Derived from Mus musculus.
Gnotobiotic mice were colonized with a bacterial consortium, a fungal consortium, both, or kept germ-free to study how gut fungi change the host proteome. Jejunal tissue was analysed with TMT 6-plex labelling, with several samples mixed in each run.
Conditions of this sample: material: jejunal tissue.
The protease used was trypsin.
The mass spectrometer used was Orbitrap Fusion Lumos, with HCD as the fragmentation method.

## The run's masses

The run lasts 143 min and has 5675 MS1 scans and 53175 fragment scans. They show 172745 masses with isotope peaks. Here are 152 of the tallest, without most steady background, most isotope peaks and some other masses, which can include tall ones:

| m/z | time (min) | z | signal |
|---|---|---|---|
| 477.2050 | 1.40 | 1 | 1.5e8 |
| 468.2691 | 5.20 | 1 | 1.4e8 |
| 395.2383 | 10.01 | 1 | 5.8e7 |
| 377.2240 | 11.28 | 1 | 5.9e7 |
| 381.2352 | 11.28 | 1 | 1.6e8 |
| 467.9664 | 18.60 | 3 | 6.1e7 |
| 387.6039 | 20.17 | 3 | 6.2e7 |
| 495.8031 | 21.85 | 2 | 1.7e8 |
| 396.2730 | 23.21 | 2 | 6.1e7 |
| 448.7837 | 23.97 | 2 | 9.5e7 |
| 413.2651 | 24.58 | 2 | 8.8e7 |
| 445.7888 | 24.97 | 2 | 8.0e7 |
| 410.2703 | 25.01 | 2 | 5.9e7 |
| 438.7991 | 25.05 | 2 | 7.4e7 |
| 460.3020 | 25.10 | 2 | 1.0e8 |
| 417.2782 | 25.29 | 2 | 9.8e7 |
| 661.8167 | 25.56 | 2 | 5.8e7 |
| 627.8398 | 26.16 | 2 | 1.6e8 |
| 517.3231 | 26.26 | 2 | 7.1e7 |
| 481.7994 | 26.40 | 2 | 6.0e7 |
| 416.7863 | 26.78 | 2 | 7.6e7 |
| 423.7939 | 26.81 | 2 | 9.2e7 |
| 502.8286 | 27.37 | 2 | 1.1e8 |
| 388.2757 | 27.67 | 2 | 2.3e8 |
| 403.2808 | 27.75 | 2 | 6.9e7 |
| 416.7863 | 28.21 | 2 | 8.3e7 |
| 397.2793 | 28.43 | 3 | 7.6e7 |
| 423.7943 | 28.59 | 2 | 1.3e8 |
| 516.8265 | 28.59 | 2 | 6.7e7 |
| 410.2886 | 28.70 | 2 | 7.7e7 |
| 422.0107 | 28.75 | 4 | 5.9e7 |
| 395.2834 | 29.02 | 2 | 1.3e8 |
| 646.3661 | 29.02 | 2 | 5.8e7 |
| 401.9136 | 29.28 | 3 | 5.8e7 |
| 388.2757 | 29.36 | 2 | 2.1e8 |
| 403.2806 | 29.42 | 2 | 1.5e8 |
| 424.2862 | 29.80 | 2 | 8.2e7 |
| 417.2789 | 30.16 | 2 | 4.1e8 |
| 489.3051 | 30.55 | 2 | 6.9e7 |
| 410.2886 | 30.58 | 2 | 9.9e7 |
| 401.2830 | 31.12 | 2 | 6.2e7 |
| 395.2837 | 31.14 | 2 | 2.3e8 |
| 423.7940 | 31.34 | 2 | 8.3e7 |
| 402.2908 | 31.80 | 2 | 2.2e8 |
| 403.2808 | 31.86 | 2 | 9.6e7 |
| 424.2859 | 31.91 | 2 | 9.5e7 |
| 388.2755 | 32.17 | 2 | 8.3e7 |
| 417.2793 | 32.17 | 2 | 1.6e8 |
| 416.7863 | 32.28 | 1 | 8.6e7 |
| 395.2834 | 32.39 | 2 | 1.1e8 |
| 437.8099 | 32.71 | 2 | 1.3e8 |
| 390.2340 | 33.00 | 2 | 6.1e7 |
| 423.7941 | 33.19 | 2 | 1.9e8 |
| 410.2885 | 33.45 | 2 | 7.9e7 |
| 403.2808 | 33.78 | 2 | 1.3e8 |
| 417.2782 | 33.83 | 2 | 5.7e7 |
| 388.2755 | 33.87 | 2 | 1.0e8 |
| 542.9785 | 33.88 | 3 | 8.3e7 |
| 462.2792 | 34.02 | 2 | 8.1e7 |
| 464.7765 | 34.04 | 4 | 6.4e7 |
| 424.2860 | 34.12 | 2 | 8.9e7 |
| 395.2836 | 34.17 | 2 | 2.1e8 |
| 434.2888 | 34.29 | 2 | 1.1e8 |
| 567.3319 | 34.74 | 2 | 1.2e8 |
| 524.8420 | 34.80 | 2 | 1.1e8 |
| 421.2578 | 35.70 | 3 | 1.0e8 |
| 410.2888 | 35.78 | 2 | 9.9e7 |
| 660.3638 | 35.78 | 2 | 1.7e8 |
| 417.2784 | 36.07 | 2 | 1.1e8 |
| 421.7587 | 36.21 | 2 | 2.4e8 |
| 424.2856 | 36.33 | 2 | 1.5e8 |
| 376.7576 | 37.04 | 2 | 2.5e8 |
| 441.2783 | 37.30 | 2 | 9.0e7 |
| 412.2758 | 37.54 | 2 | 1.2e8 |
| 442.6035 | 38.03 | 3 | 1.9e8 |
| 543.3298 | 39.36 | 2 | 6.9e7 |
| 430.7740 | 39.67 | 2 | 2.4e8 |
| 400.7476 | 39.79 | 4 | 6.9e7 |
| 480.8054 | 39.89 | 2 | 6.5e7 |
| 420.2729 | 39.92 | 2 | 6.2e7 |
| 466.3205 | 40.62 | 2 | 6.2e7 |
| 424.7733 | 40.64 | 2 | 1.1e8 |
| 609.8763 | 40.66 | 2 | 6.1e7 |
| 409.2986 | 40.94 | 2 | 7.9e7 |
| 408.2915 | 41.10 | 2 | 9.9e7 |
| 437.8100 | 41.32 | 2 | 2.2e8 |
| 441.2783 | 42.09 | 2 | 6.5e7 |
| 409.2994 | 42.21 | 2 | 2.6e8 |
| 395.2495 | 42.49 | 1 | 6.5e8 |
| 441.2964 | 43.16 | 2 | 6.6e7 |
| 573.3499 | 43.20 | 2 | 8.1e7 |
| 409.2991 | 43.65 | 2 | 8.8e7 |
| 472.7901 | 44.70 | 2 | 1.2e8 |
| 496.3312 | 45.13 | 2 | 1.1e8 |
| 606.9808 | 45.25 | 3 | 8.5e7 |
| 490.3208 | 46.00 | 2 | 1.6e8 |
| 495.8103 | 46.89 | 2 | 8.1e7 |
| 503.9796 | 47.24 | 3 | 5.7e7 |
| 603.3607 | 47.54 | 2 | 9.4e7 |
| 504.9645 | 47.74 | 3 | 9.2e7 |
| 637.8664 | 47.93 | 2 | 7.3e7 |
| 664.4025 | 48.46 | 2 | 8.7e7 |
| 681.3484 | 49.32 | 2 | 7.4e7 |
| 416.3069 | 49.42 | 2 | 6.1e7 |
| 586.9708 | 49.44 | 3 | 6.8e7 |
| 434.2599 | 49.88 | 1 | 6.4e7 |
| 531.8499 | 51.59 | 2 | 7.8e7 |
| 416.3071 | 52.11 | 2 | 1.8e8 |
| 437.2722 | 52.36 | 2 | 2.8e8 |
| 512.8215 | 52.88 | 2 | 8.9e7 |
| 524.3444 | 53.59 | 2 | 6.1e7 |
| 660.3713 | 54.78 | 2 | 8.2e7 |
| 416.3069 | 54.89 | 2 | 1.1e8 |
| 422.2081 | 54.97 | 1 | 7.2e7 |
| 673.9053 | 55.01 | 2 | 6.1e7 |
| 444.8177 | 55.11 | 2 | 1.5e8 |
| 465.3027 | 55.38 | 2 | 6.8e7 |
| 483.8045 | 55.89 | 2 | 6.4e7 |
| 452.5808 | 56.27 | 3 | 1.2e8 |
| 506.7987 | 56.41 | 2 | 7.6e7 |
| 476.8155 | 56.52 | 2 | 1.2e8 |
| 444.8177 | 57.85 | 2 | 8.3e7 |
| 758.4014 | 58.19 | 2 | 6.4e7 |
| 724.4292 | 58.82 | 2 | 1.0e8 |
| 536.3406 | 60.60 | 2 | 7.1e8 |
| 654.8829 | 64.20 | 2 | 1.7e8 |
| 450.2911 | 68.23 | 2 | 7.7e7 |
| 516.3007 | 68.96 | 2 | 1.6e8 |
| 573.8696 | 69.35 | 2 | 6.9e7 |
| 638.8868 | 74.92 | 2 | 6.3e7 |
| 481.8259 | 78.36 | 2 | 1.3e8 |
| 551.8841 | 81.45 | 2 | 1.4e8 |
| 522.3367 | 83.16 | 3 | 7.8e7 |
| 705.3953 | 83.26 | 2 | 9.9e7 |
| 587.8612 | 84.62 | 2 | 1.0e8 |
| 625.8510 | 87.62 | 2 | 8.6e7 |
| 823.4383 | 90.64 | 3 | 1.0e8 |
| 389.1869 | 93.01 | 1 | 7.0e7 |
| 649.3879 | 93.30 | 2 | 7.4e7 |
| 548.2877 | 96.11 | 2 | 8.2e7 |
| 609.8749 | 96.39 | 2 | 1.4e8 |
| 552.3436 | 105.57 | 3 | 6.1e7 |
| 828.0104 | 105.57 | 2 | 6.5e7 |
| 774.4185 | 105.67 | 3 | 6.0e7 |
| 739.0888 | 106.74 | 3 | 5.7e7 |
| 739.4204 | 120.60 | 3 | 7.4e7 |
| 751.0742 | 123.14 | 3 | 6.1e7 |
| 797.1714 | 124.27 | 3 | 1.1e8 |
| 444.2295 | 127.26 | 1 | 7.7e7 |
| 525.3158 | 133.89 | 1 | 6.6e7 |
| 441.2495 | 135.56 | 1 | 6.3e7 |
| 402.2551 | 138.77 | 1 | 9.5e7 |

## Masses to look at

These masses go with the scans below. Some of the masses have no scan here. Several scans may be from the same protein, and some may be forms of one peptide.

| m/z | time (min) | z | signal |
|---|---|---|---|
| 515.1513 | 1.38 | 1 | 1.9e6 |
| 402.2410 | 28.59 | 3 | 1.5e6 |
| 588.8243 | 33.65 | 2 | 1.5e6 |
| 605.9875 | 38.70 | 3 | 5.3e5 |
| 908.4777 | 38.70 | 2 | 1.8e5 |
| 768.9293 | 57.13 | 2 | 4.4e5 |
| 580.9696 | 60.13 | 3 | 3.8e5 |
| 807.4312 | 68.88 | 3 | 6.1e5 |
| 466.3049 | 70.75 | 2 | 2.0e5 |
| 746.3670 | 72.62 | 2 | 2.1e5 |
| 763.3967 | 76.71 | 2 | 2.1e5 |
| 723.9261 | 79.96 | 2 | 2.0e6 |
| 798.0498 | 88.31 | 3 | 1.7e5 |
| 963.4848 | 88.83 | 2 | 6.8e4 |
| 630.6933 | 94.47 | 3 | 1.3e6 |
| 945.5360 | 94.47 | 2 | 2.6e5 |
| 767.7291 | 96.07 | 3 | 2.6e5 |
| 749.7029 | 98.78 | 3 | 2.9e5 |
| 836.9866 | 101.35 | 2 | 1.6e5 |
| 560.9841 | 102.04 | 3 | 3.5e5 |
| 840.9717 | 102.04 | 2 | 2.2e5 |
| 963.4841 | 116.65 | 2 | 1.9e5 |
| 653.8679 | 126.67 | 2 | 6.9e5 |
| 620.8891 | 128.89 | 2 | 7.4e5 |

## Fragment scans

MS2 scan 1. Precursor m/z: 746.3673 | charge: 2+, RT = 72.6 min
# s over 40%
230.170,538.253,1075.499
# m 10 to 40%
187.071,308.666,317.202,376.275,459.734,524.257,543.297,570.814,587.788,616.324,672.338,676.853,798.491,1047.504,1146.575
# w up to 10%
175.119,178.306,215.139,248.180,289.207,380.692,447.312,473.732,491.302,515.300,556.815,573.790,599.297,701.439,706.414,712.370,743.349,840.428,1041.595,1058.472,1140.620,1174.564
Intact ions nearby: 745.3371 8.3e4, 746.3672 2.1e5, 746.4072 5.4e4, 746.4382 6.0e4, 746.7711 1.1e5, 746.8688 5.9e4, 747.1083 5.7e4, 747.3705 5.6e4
Annotation: 538.253 b(7)++, 230.170 intact tag, 1075.499 b(7), 1047.504 a(7), 587.788 b(8)++, 187.071 y(2)-H2O, 616.324 b(3), 1146.575 a(8), 1058.472 b(7)-NH3, 1174.564 b(8), 380.692 b(5)++, 473.732 b(6)++, 743.349 b(5)-NH3, 599.297 b(3)-NH3
Peptide call: [TMT6plex]-RDDGSWEVIEG
ID confidence: confident
Lower-ranked matches: none close
Protein: Glutamate dehydrogenase 1, mitochondrial (Glud1, P26443)

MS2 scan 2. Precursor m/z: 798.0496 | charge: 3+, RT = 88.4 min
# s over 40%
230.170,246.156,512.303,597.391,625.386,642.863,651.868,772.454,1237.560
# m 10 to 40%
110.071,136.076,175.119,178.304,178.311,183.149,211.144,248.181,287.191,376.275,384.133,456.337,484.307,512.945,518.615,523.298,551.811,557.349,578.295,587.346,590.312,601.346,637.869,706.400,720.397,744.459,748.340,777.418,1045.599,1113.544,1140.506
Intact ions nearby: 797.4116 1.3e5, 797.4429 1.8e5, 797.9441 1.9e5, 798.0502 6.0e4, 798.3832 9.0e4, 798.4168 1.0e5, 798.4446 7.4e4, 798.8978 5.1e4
Annotation: 625.386 b(4), 772.454 b(5), 230.170 intact tag, 512.303 b(3), 1237.560 y(11), 246.156 y(2), 597.391 a(4), 744.459 a(5), 110.071 imm. H, 175.119 y(1), 578.295 b(8)++, 484.307 a(3), 287.191 b(1), 384.133 int(HMD), 748.340 y(6), 1140.506 y(10)
Peptide call: [TMT6plex]-GPQLFHMDPSGTFVQC[Carbamidomethyl]DAR
ID confidence: confident
Lower-ranked matches: none close
Protein: Proteasome subunit alpha type-5 (Psma5, Q9Z2U1)

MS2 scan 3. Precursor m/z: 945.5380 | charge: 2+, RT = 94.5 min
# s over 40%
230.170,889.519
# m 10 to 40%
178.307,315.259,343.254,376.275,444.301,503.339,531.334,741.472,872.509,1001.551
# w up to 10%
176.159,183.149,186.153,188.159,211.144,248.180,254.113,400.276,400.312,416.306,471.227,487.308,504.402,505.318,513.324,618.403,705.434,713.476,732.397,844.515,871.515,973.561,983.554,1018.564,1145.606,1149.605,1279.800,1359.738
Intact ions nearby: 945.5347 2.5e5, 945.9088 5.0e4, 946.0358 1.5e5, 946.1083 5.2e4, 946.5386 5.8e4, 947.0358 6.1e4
Annotation: 230.170 intact tag, 889.519 y(6), 343.254 b(1), 444.301 b(2), 315.259 a(1), 531.334 b(3), 376.275 y(1), 741.472 b(5), 1001.551 b(7), 503.339 a(3), 872.509 b(6), 505.318 y(2), 1359.738 y(10), 705.434 y(4), 513.324 b(3)-H2O, 183.149 int(PL-CO), 211.144 int(PL), 713.476 a(5), 487.308 y(2)-H2O, 1018.564 y(7), 618.403 y(3), 1149.605 y(8), 844.515 a(6), 973.561 a(7), 471.227 int(PLME), 871.515 y(6)-H2O, 416.306 a(2)
Peptide call: [TMT6plex]-ITSPLMEPSSIEK[TMT6plex]
ID confidence: confident
Lower-ranked matches: none close
Protein: Proteasome subunit alpha type-5 (Psma5, Q9Z2U1)

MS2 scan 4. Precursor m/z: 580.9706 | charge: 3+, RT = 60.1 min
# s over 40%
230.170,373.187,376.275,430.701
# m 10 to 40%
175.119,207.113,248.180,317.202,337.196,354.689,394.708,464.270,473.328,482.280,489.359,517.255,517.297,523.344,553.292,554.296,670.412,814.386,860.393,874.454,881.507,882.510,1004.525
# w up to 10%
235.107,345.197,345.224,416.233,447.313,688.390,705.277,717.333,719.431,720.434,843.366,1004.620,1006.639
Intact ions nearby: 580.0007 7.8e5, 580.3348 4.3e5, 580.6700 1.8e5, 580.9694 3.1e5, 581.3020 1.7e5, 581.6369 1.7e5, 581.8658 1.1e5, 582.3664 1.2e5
Annotation: 430.701 b(5)++, 230.170 intact tag, 376.275 y(1), 373.187 b(4)++, 881.507 y(5), 523.344 y(2), 317.202 a(1), 670.412 y(3), 860.393 b(5), 843.366 b(5)-NH3, 345.197 b(1)
Peptide call: [TMT6plex]-DREDDPNFFK[TMT6plex]
ID confidence: confident
Lower-ranked matches: none close
Protein: Glutamate dehydrogenase 1, mitochondrial (Glud1, P26443)

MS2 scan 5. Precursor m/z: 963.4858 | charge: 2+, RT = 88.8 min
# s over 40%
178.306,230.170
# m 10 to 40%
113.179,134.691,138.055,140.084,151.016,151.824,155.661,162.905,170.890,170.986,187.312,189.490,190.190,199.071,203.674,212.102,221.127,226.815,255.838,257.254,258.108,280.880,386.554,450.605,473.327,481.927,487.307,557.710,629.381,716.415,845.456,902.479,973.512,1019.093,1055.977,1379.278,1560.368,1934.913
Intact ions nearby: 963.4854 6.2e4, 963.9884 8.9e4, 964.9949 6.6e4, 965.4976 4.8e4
Annotation: 230.170 intact tag, 629.381 b(5), 973.512 b(9), 845.456 b(7), 902.479 b(8), 716.415 b(6)
Peptide call: [TMT6plex]-AIGSASEGAQSSLQEVY
ID confidence: likely
Lower-ranked matches: none close
Protein: Proteasome subunit alpha type-5 (Psma5, Q9Z2U1), if the peptide is right

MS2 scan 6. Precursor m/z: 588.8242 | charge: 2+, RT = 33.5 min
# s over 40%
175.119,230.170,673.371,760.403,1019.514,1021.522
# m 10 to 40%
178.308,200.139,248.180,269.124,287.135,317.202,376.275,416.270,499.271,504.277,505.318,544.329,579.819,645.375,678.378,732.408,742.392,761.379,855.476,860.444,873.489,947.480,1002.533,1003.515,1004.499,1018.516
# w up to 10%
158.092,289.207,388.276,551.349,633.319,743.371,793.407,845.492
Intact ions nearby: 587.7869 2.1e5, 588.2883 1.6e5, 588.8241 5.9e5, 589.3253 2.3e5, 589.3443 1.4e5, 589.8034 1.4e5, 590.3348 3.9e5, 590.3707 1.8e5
Annotation: 230.170 intact tag, 175.119 y(1), 760.403 b(5), 673.371 b(4), 504.277 y(4), 544.329 b(3), 416.270 b(2), 1002.533 b(7), 742.392 b(5)-H2O, 317.202 b(1), 873.489 b(6), 860.444 y(7), 287.135 y(2)-NH3, 645.375 a(4), 761.379 y(6), 579.819 precursor-H2O++, 732.408 a(5), 855.476 b(6)-H2O, 388.276 a(2), 633.319 y(5), 158.092 y(1)-NH3, 289.207 a(1), 743.371 b(5)-NH3, 845.492 a(6)
Peptide call: [TMT6plex]-SVQESLER
ID confidence: confident
Lower-ranked matches: none close
Protein: Glutamate dehydrogenase 1, mitochondrial (Glud1, P26443)

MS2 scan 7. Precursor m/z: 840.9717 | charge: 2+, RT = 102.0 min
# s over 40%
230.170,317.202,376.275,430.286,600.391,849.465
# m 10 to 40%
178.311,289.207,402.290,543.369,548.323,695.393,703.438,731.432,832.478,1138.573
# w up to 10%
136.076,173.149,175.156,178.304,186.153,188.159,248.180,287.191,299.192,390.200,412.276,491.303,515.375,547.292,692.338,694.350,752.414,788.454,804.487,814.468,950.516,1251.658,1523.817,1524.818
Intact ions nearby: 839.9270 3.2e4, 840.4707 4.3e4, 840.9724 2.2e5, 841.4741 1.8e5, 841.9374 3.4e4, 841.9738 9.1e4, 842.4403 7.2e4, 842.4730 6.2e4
Annotation: 230.170 intact tag, 849.465 y(6), 376.275 y(1), 317.202 b(1), 600.391 b(4), 430.286 b(2), 402.290 a(2), 731.432 b(5), 543.369 b(3), 832.478 b(6), 1138.573 y(9), 548.323 y(3), 703.438 a(5), 289.207 a(1), 695.393 y(4), 804.487 a(6), 515.375 a(3), 752.414 y(5), 950.516 y(7), 814.468 b(6)-H2O, 412.276 b(2)-H2O, 1251.658 y(10), 491.303 y(2)
Peptide call: [TMT6plex]-SILGMTPGFGDK[TMT6plex]
ID confidence: confident
Lower-ranked matches: none close
Protein: Glutamate dehydrogenase 1, mitochondrial (Glud1, P26443)

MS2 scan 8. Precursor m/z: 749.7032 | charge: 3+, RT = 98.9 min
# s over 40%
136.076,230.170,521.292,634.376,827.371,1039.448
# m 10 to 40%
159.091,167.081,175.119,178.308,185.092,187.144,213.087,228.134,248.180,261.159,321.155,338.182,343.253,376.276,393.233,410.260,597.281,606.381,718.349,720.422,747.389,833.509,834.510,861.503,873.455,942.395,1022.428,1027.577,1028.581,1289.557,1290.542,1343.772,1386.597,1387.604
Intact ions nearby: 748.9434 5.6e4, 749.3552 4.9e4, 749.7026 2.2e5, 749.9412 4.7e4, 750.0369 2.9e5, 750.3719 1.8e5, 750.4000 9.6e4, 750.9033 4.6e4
Annotation: 230.170 intact tag, 521.292 b(2), 1039.448 y(8), 827.371 y(6), 634.376 b(3), 136.076 imm. Y, 861.503 b(5), 175.119 y(1), 393.233 b(1), 942.395 y(7), 606.381 a(3), 167.081 int(PS-H2O), 1387.604 y(11) isotope, 185.092 int(PS), 597.281 y(4), 228.134 int(LN), 1386.597 y(11), 213.087 int(PD), 1022.428 y(8)-NH3, 321.155 y(2)-NH3, 338.182 y(2), 833.509 a(5), 1289.557 y(10), 1028.581 b(7)-H2O isotope, 1027.577 b(7)-H2O
Peptide call: [TMT6plex]-YQLNLPSYPDTEC[Carbamidomethyl]VYR
ID confidence: confident
Lower-ranked matches: none close
Protein: NAD(P)H-hydrate epimerase (Naxe, Q8K4Z3)

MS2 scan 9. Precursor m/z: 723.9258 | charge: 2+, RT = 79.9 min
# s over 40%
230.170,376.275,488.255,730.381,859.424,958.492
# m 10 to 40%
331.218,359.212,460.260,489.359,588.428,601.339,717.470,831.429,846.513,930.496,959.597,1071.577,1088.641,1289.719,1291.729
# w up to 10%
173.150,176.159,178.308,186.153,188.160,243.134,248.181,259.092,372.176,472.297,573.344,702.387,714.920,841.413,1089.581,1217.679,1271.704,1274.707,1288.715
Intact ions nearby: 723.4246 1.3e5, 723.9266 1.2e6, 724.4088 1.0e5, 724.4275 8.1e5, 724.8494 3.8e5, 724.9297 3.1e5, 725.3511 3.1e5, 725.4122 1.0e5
Annotation: 859.424 b(5), 230.170 intact tag, 958.492 b(6), 376.275 y(1), 488.255 b(2), 730.381 b(4), 489.359 y(2), 359.212 b(1), 1071.577 b(7), 601.339 b(3), 588.428 y(3), 831.429 a(5), 331.218 a(1), 846.513 y(5), 959.597 y(6), 717.470 y(4), 460.260 a(2), 930.496 a(6), 1088.641 y(7), 702.387 a(4), 573.344 a(3), 714.920 precursor-H2O++, 372.176 int(ELE), 259.092 int(EE), 243.134 int(EL), 841.413 b(5)-H2O
Peptide call: [TMT6plex]-EELEEVIK[TMT6plex]
ID confidence: probable
Lower-ranked matches: [TMT6plex]-EEIEEVLK[TMT6plex] (unlikely)
Protein: Proteasome subunit alpha type-5 (Psma5, Q9Z2U1) (or a close relative)

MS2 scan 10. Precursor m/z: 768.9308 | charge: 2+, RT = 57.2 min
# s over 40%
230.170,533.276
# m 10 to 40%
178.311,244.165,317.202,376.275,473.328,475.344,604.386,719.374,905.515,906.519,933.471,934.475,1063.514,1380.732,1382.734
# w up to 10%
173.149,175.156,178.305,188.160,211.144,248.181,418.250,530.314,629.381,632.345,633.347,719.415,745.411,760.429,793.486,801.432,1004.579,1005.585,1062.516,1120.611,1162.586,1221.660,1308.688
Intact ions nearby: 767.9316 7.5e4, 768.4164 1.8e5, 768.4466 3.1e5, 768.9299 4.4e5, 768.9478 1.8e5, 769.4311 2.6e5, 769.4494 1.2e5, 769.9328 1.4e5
Annotation: 230.170 intact tag, 533.276 b(3), 376.275 y(1), 933.471 b(7), 475.344 y(2), 604.386 y(3), 317.202 b(1), 719.374 b(5), 905.515 y(6), 1062.516 b(8), 632.345 b(4), 719.415 y(4), 418.250 b(2), 1004.579 y(7)
Peptide call: [TMT6plex]-STDVSVDEVK[TMT6plex]
ID confidence: confident
Lower-ranked matches: none close
Protein: Glutamate dehydrogenase 1, mitochondrial (Glud1, P26443)

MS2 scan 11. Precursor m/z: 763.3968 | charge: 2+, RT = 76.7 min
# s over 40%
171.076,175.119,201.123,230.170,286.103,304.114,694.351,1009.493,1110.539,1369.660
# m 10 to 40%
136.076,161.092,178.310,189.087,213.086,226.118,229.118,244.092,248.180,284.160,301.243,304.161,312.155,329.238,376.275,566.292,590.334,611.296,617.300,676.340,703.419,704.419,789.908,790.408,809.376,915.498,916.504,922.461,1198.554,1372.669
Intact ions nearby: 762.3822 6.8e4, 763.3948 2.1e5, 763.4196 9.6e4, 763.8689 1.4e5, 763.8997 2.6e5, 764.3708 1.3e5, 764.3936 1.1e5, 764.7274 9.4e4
Annotation: 230.170 intact tag, 175.119 y(1), 611.296 y(4), 590.334 b(4), 301.243 a(1), 329.238 b(1), 915.498 b(7), 703.419 b(5), 136.076 imm. Y
Peptide call: [TMT6plex]-VSSSLPDIC[Carbamidomethyl]YR
ID confidence: confident
Lower-ranked matches: none close
Protein: CCHC-type zinc finger nucleic acid binding protein (Cnbp, P53996)

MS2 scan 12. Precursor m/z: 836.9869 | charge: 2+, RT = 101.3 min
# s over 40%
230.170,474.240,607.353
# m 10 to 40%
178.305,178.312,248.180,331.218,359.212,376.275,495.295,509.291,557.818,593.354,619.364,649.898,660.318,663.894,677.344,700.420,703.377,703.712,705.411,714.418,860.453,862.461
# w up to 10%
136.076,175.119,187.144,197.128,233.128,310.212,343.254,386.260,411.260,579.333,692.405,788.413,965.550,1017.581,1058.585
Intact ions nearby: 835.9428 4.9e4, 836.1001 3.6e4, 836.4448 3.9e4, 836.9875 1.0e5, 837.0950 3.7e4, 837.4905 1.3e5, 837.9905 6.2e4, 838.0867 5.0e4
Annotation: 230.170 intact tag, 474.240 b(2), 607.353 b(6)++, 663.894 b(7)++, 714.418 b(8)++, 557.818 b(5)++, 660.318 b(3), 331.218 a(1), 705.411 b(8)-H2O++, 359.212 b(1), 1017.581 b(4), 310.212 int(PVL), 411.260 int(PVLT)
Peptide call: [TMT6plex]-EDWK[TMT6plex]PVLTIN
ID confidence: confident
Lower-ranked matches: none close
Protein: NEDD8-conjugating enzyme Ubc12 (Ube2m, P61082)

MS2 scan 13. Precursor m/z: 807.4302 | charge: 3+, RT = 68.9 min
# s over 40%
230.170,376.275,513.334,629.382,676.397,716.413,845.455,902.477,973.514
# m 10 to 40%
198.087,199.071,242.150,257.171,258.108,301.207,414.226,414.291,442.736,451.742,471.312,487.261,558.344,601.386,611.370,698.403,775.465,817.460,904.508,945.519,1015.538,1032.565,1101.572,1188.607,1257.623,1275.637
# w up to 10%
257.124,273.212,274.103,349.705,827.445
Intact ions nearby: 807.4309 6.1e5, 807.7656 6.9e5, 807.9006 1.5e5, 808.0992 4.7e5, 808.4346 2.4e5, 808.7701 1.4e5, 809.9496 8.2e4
Annotation: 376.275 y(1), 513.334 y(2), 973.514 b(9), 676.397 y(3), 902.477 b(8), 230.170 intact tag, 629.382 b(5), 845.455 b(7), 716.413 b(6), 558.344 b(4), 257.171 y(2)++, 775.465 y(4), 904.508 y(5), 301.207 b(1), 414.291 b(2), 1101.572 b(10), 1015.538 y(6)-NH3, 698.403 b(6)-H2O, 945.519 a(9), 1032.565 y(6), 471.312 b(3), 258.108 int(QE), 1257.623 b(12)-H2O, 1275.637 b(12), 817.460 a(7), 242.150 int(LQ), 1188.607 b(11), 601.386 a(5), 611.370 b(5)-H2O, 273.212 a(1), 827.445 b(7)-H2O, 257.124 int(GAQ), 274.103 int(SEG)
Peptide call: [TMT6plex]-AIGSASEGAQSSLQEVYHK[TMT6plex]
ID confidence: confident
Lower-ranked matches: none close
Protein: Proteasome subunit alpha type-5 (Psma5, Q9Z2U1)

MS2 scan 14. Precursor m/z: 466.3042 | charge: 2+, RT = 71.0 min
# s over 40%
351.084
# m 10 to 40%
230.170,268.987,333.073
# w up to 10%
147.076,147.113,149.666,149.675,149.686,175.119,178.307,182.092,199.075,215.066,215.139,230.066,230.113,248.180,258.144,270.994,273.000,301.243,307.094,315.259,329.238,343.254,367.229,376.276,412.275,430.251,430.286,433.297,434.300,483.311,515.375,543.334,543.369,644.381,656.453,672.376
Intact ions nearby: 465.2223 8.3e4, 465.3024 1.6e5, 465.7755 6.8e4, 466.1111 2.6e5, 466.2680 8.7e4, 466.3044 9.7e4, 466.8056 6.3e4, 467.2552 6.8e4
Annotation: no ion series assigned
Peptide call: unidentified

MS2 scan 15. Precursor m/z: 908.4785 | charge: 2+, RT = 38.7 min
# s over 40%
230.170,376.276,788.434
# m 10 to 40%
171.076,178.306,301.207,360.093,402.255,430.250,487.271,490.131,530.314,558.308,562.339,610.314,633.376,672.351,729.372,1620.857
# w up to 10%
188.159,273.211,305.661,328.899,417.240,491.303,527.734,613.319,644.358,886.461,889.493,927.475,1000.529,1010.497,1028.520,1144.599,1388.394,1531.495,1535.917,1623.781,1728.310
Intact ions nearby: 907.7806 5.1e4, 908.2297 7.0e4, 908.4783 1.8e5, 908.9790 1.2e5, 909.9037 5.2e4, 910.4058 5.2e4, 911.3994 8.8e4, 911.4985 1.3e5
Annotation: 230.170 intact tag, 788.434 y(5), 376.276 y(1), 672.351 b(5), 558.308 b(4), 430.250 b(2), 487.271 b(3), 530.314 a(4), 729.372 b(6), 562.339 y(3), 301.207 b(1), 402.255 a(2), 1000.529 a(9), 491.303 y(2), 1144.599 y(9), 644.358 a(5), 273.211 a(1), 927.475 b(8), 1028.520 b(9)
Peptide call: [TMT6plex]-AEGANGPTTPEADK[TMT6plex]
ID confidence: confident
Lower-ranked matches: none close
Protein: Glutamate dehydrogenase 1, mitochondrial (Glud1, P26443)

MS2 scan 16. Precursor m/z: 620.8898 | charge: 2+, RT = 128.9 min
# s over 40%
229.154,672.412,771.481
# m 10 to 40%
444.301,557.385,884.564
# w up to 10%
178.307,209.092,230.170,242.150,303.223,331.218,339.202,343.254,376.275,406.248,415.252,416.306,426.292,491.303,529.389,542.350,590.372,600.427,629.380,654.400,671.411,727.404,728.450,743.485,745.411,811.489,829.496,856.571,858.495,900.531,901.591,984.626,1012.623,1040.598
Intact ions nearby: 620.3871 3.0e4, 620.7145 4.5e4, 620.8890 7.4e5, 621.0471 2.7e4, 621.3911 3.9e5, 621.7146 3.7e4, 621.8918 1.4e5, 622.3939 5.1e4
Annotation: 672.412 b(4), 229.154 y(2), 771.481 b(5), 884.564 b(6), 444.301 b(2), 557.385 b(3), 331.218 b(1), 230.170 intact tag, 1012.623 b(7), 743.485 a(5), 339.202 y(3)-H2O, 416.306 a(2), 856.571 a(6), 529.389 a(3), 984.626 a(7), 242.150 int(LQ), 654.400 b(4)-H2O, 303.223 a(1), 426.292 b(2)-H2O
Peptide call: [TMT6plex]-TLIDVLQPL
ID confidence: confident
Lower-ranked matches: none close
Protein: Tryptophan--tRNA ligase, cytoplasmic (Wars1, P32921)

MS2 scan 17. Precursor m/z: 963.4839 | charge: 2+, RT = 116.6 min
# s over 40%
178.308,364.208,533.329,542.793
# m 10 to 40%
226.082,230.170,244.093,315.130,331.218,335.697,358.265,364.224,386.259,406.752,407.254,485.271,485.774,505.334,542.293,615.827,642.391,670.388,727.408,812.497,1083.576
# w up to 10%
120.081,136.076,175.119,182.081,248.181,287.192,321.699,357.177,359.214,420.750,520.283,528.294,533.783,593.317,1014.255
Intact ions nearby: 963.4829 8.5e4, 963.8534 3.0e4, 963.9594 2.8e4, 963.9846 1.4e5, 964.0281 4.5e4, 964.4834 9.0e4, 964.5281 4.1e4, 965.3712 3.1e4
Annotation: 533.329 b(3), 230.170 intact tag, 542.293 b(8)++, 485.774 b(7)++ isotope, 727.408 b(5), 485.271 b(7)++, 386.259 b(2), 642.391 a(4), 670.388 b(4), 505.334 a(3), 615.827 b(9)++, 315.130 int(NEA), 358.265 a(2), 1083.576 b(8), 287.192 b(1), 120.081 imm. F, 182.081 y(1), 357.177 int(IEN), 533.783 b(8)-NH3++, 136.076 imm. Y
Peptide call: [TMT6plex]-GVFHGIENFINEASY
ID confidence: confident
Lower-ranked matches: none close
Protein: Glutamate dehydrogenase 1, mitochondrial (Glud1, P26443)

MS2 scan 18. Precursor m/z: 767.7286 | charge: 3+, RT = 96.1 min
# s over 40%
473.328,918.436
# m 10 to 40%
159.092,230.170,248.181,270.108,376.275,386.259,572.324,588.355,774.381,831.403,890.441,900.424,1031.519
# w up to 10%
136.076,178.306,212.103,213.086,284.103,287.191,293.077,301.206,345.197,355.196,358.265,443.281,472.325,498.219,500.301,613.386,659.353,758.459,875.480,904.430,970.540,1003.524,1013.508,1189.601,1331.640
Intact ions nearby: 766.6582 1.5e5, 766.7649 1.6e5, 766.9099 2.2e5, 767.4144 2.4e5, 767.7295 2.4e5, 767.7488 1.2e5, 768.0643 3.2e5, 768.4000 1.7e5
Annotation: 473.328 y(2), 918.436 b(8), 230.170 intact tag, 159.092 imm. W, 376.275 y(1), 900.424 b(8)-H2O, 890.441 a(8), 774.381 b(6), 1031.519 b(9), 831.403 b(7), 588.355 y(3), 572.324 b(4), 270.108 int(PDG), 386.259 b(2), 970.540 y(7), 1003.524 a(9), 1013.508 b(9)-H2O, 213.086 int(PD), 758.459 y(5), 1331.640 b(11), 443.281 b(3), 659.353 b(5), 212.103 int(NP), 498.219 int(PDGID), 287.191 b(1), 358.265 a(2)
Peptide call: [TMT6plex]-GVGESDGSIWNPDGIDPK[TMT6plex]
ID confidence: confident
Lower-ranked matches: none close
Protein: Glutamate dehydrogenase 1, mitochondrial (Glud1, P26443)

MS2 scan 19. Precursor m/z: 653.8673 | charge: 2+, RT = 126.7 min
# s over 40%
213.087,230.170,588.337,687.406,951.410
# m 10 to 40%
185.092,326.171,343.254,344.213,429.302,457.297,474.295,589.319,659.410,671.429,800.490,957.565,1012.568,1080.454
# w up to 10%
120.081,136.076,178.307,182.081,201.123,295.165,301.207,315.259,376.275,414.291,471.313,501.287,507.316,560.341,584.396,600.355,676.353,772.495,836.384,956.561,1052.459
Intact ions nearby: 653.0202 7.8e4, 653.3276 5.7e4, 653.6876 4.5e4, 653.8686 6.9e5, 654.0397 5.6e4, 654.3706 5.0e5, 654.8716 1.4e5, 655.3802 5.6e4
Annotation: 588.337 b(3), 687.406 b(4), 213.087 int(PD), 230.170 intact tag, 457.297 b(2), 800.490 b(5), 344.213 b(1), 659.410 a(4), 185.092 int(PD-CO), 326.171 int(IPD), 429.302 a(2), 1012.568 b(7), 182.081 y(1), 560.341 a(3), 295.165 y(2), 136.076 imm. Y, 772.495 a(5)
Peptide call: [TMT6plex]-NIMVIPDLY
ID confidence: confident
Lower-ranked matches: none close
Protein: Glutamate dehydrogenase 1, mitochondrial (Glud1, P26443)

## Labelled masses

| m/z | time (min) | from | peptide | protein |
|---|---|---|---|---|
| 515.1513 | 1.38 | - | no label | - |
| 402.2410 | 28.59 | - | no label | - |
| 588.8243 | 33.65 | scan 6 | [TMT6plex]-SVQESLER | Glud1 |
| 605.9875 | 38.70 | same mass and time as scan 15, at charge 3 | [TMT6plex]-AEGANGPTTPEADK[TMT6plex] | Glud1 |
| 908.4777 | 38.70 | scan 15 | [TMT6plex]-AEGANGPTTPEADK[TMT6plex] | Glud1 |
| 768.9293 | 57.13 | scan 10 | [TMT6plex]-STDVSVDEVK[TMT6plex] | Glud1 |
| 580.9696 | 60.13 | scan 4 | [TMT6plex]-DREDDPNFFK[TMT6plex] | Glud1 |
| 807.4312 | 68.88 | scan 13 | [TMT6plex]-AIGSASEGAQSSLQEVYHK[TMT6plex] | Psma5 |
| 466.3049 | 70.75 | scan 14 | no label | - |
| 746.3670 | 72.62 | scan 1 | [TMT6plex]-RDDGSWEVIEG | Glud1 |
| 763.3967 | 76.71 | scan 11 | [TMT6plex]-VSSSLPDIC[Carbamidomethyl]YR | Cnbp |
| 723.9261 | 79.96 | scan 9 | [TMT6plex]-EELEEVIK[TMT6plex] | Psma5 (or a close relative) |
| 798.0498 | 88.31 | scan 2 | [TMT6plex]-GPQLFHMDPSGTFVQC[Carbamidomethyl]DAR | Psma5 |
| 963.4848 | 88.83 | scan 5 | [TMT6plex]-AIGSASEGAQSSLQEVY (uncertain) | Psma5, if the peptide is right |
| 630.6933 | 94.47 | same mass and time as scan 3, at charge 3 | [TMT6plex]-ITSPLMEPSSIEK[TMT6plex] | Psma5 |
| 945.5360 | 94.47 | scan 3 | [TMT6plex]-ITSPLMEPSSIEK[TMT6plex] | Psma5 |
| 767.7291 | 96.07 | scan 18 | [TMT6plex]-GVGESDGSIWNPDGIDPK[TMT6plex] | Glud1 |
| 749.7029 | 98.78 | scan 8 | [TMT6plex]-YQLNLPSYPDTEC[Carbamidomethyl]VYR | Naxe |
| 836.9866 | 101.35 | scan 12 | [TMT6plex]-EDWK[TMT6plex]PVLTIN | Ube2m |
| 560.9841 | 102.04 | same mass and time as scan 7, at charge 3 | [TMT6plex]-SILGMTPGFGDK[TMT6plex] | Glud1 |
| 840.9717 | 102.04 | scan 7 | [TMT6plex]-SILGMTPGFGDK[TMT6plex] | Glud1 |
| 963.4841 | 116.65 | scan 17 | [TMT6plex]-GVFHGIENFINEASY | Glud1 |
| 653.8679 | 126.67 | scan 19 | [TMT6plex]-NIMVIPDLY | Glud1 |
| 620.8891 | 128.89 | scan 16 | [TMT6plex]-TLIDVLQPL | Wars1 |

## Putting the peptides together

- Scans 1, 4, 6, 7, 10, 15, 17, 18 and 19: 9 peptides of Glutamate dehydrogenase 1, mitochondrial (Glud1, P26443). These scans cover residues 59-68, 124-134, 153-162, 275-289, 291-302, 329-346, 402-415, 421-429 and 469-476 of its 558 residues.
- Scans 2, 3, 9 and 13: 4 peptides of Proteasome subunit alpha type-5 (Psma5, Q9Z2U1). These scans cover residues 54-66, 150-187 and 232-239 of its 241 residues. 1 of the peptides could also come from a close relative. Scan 5 may belong here too.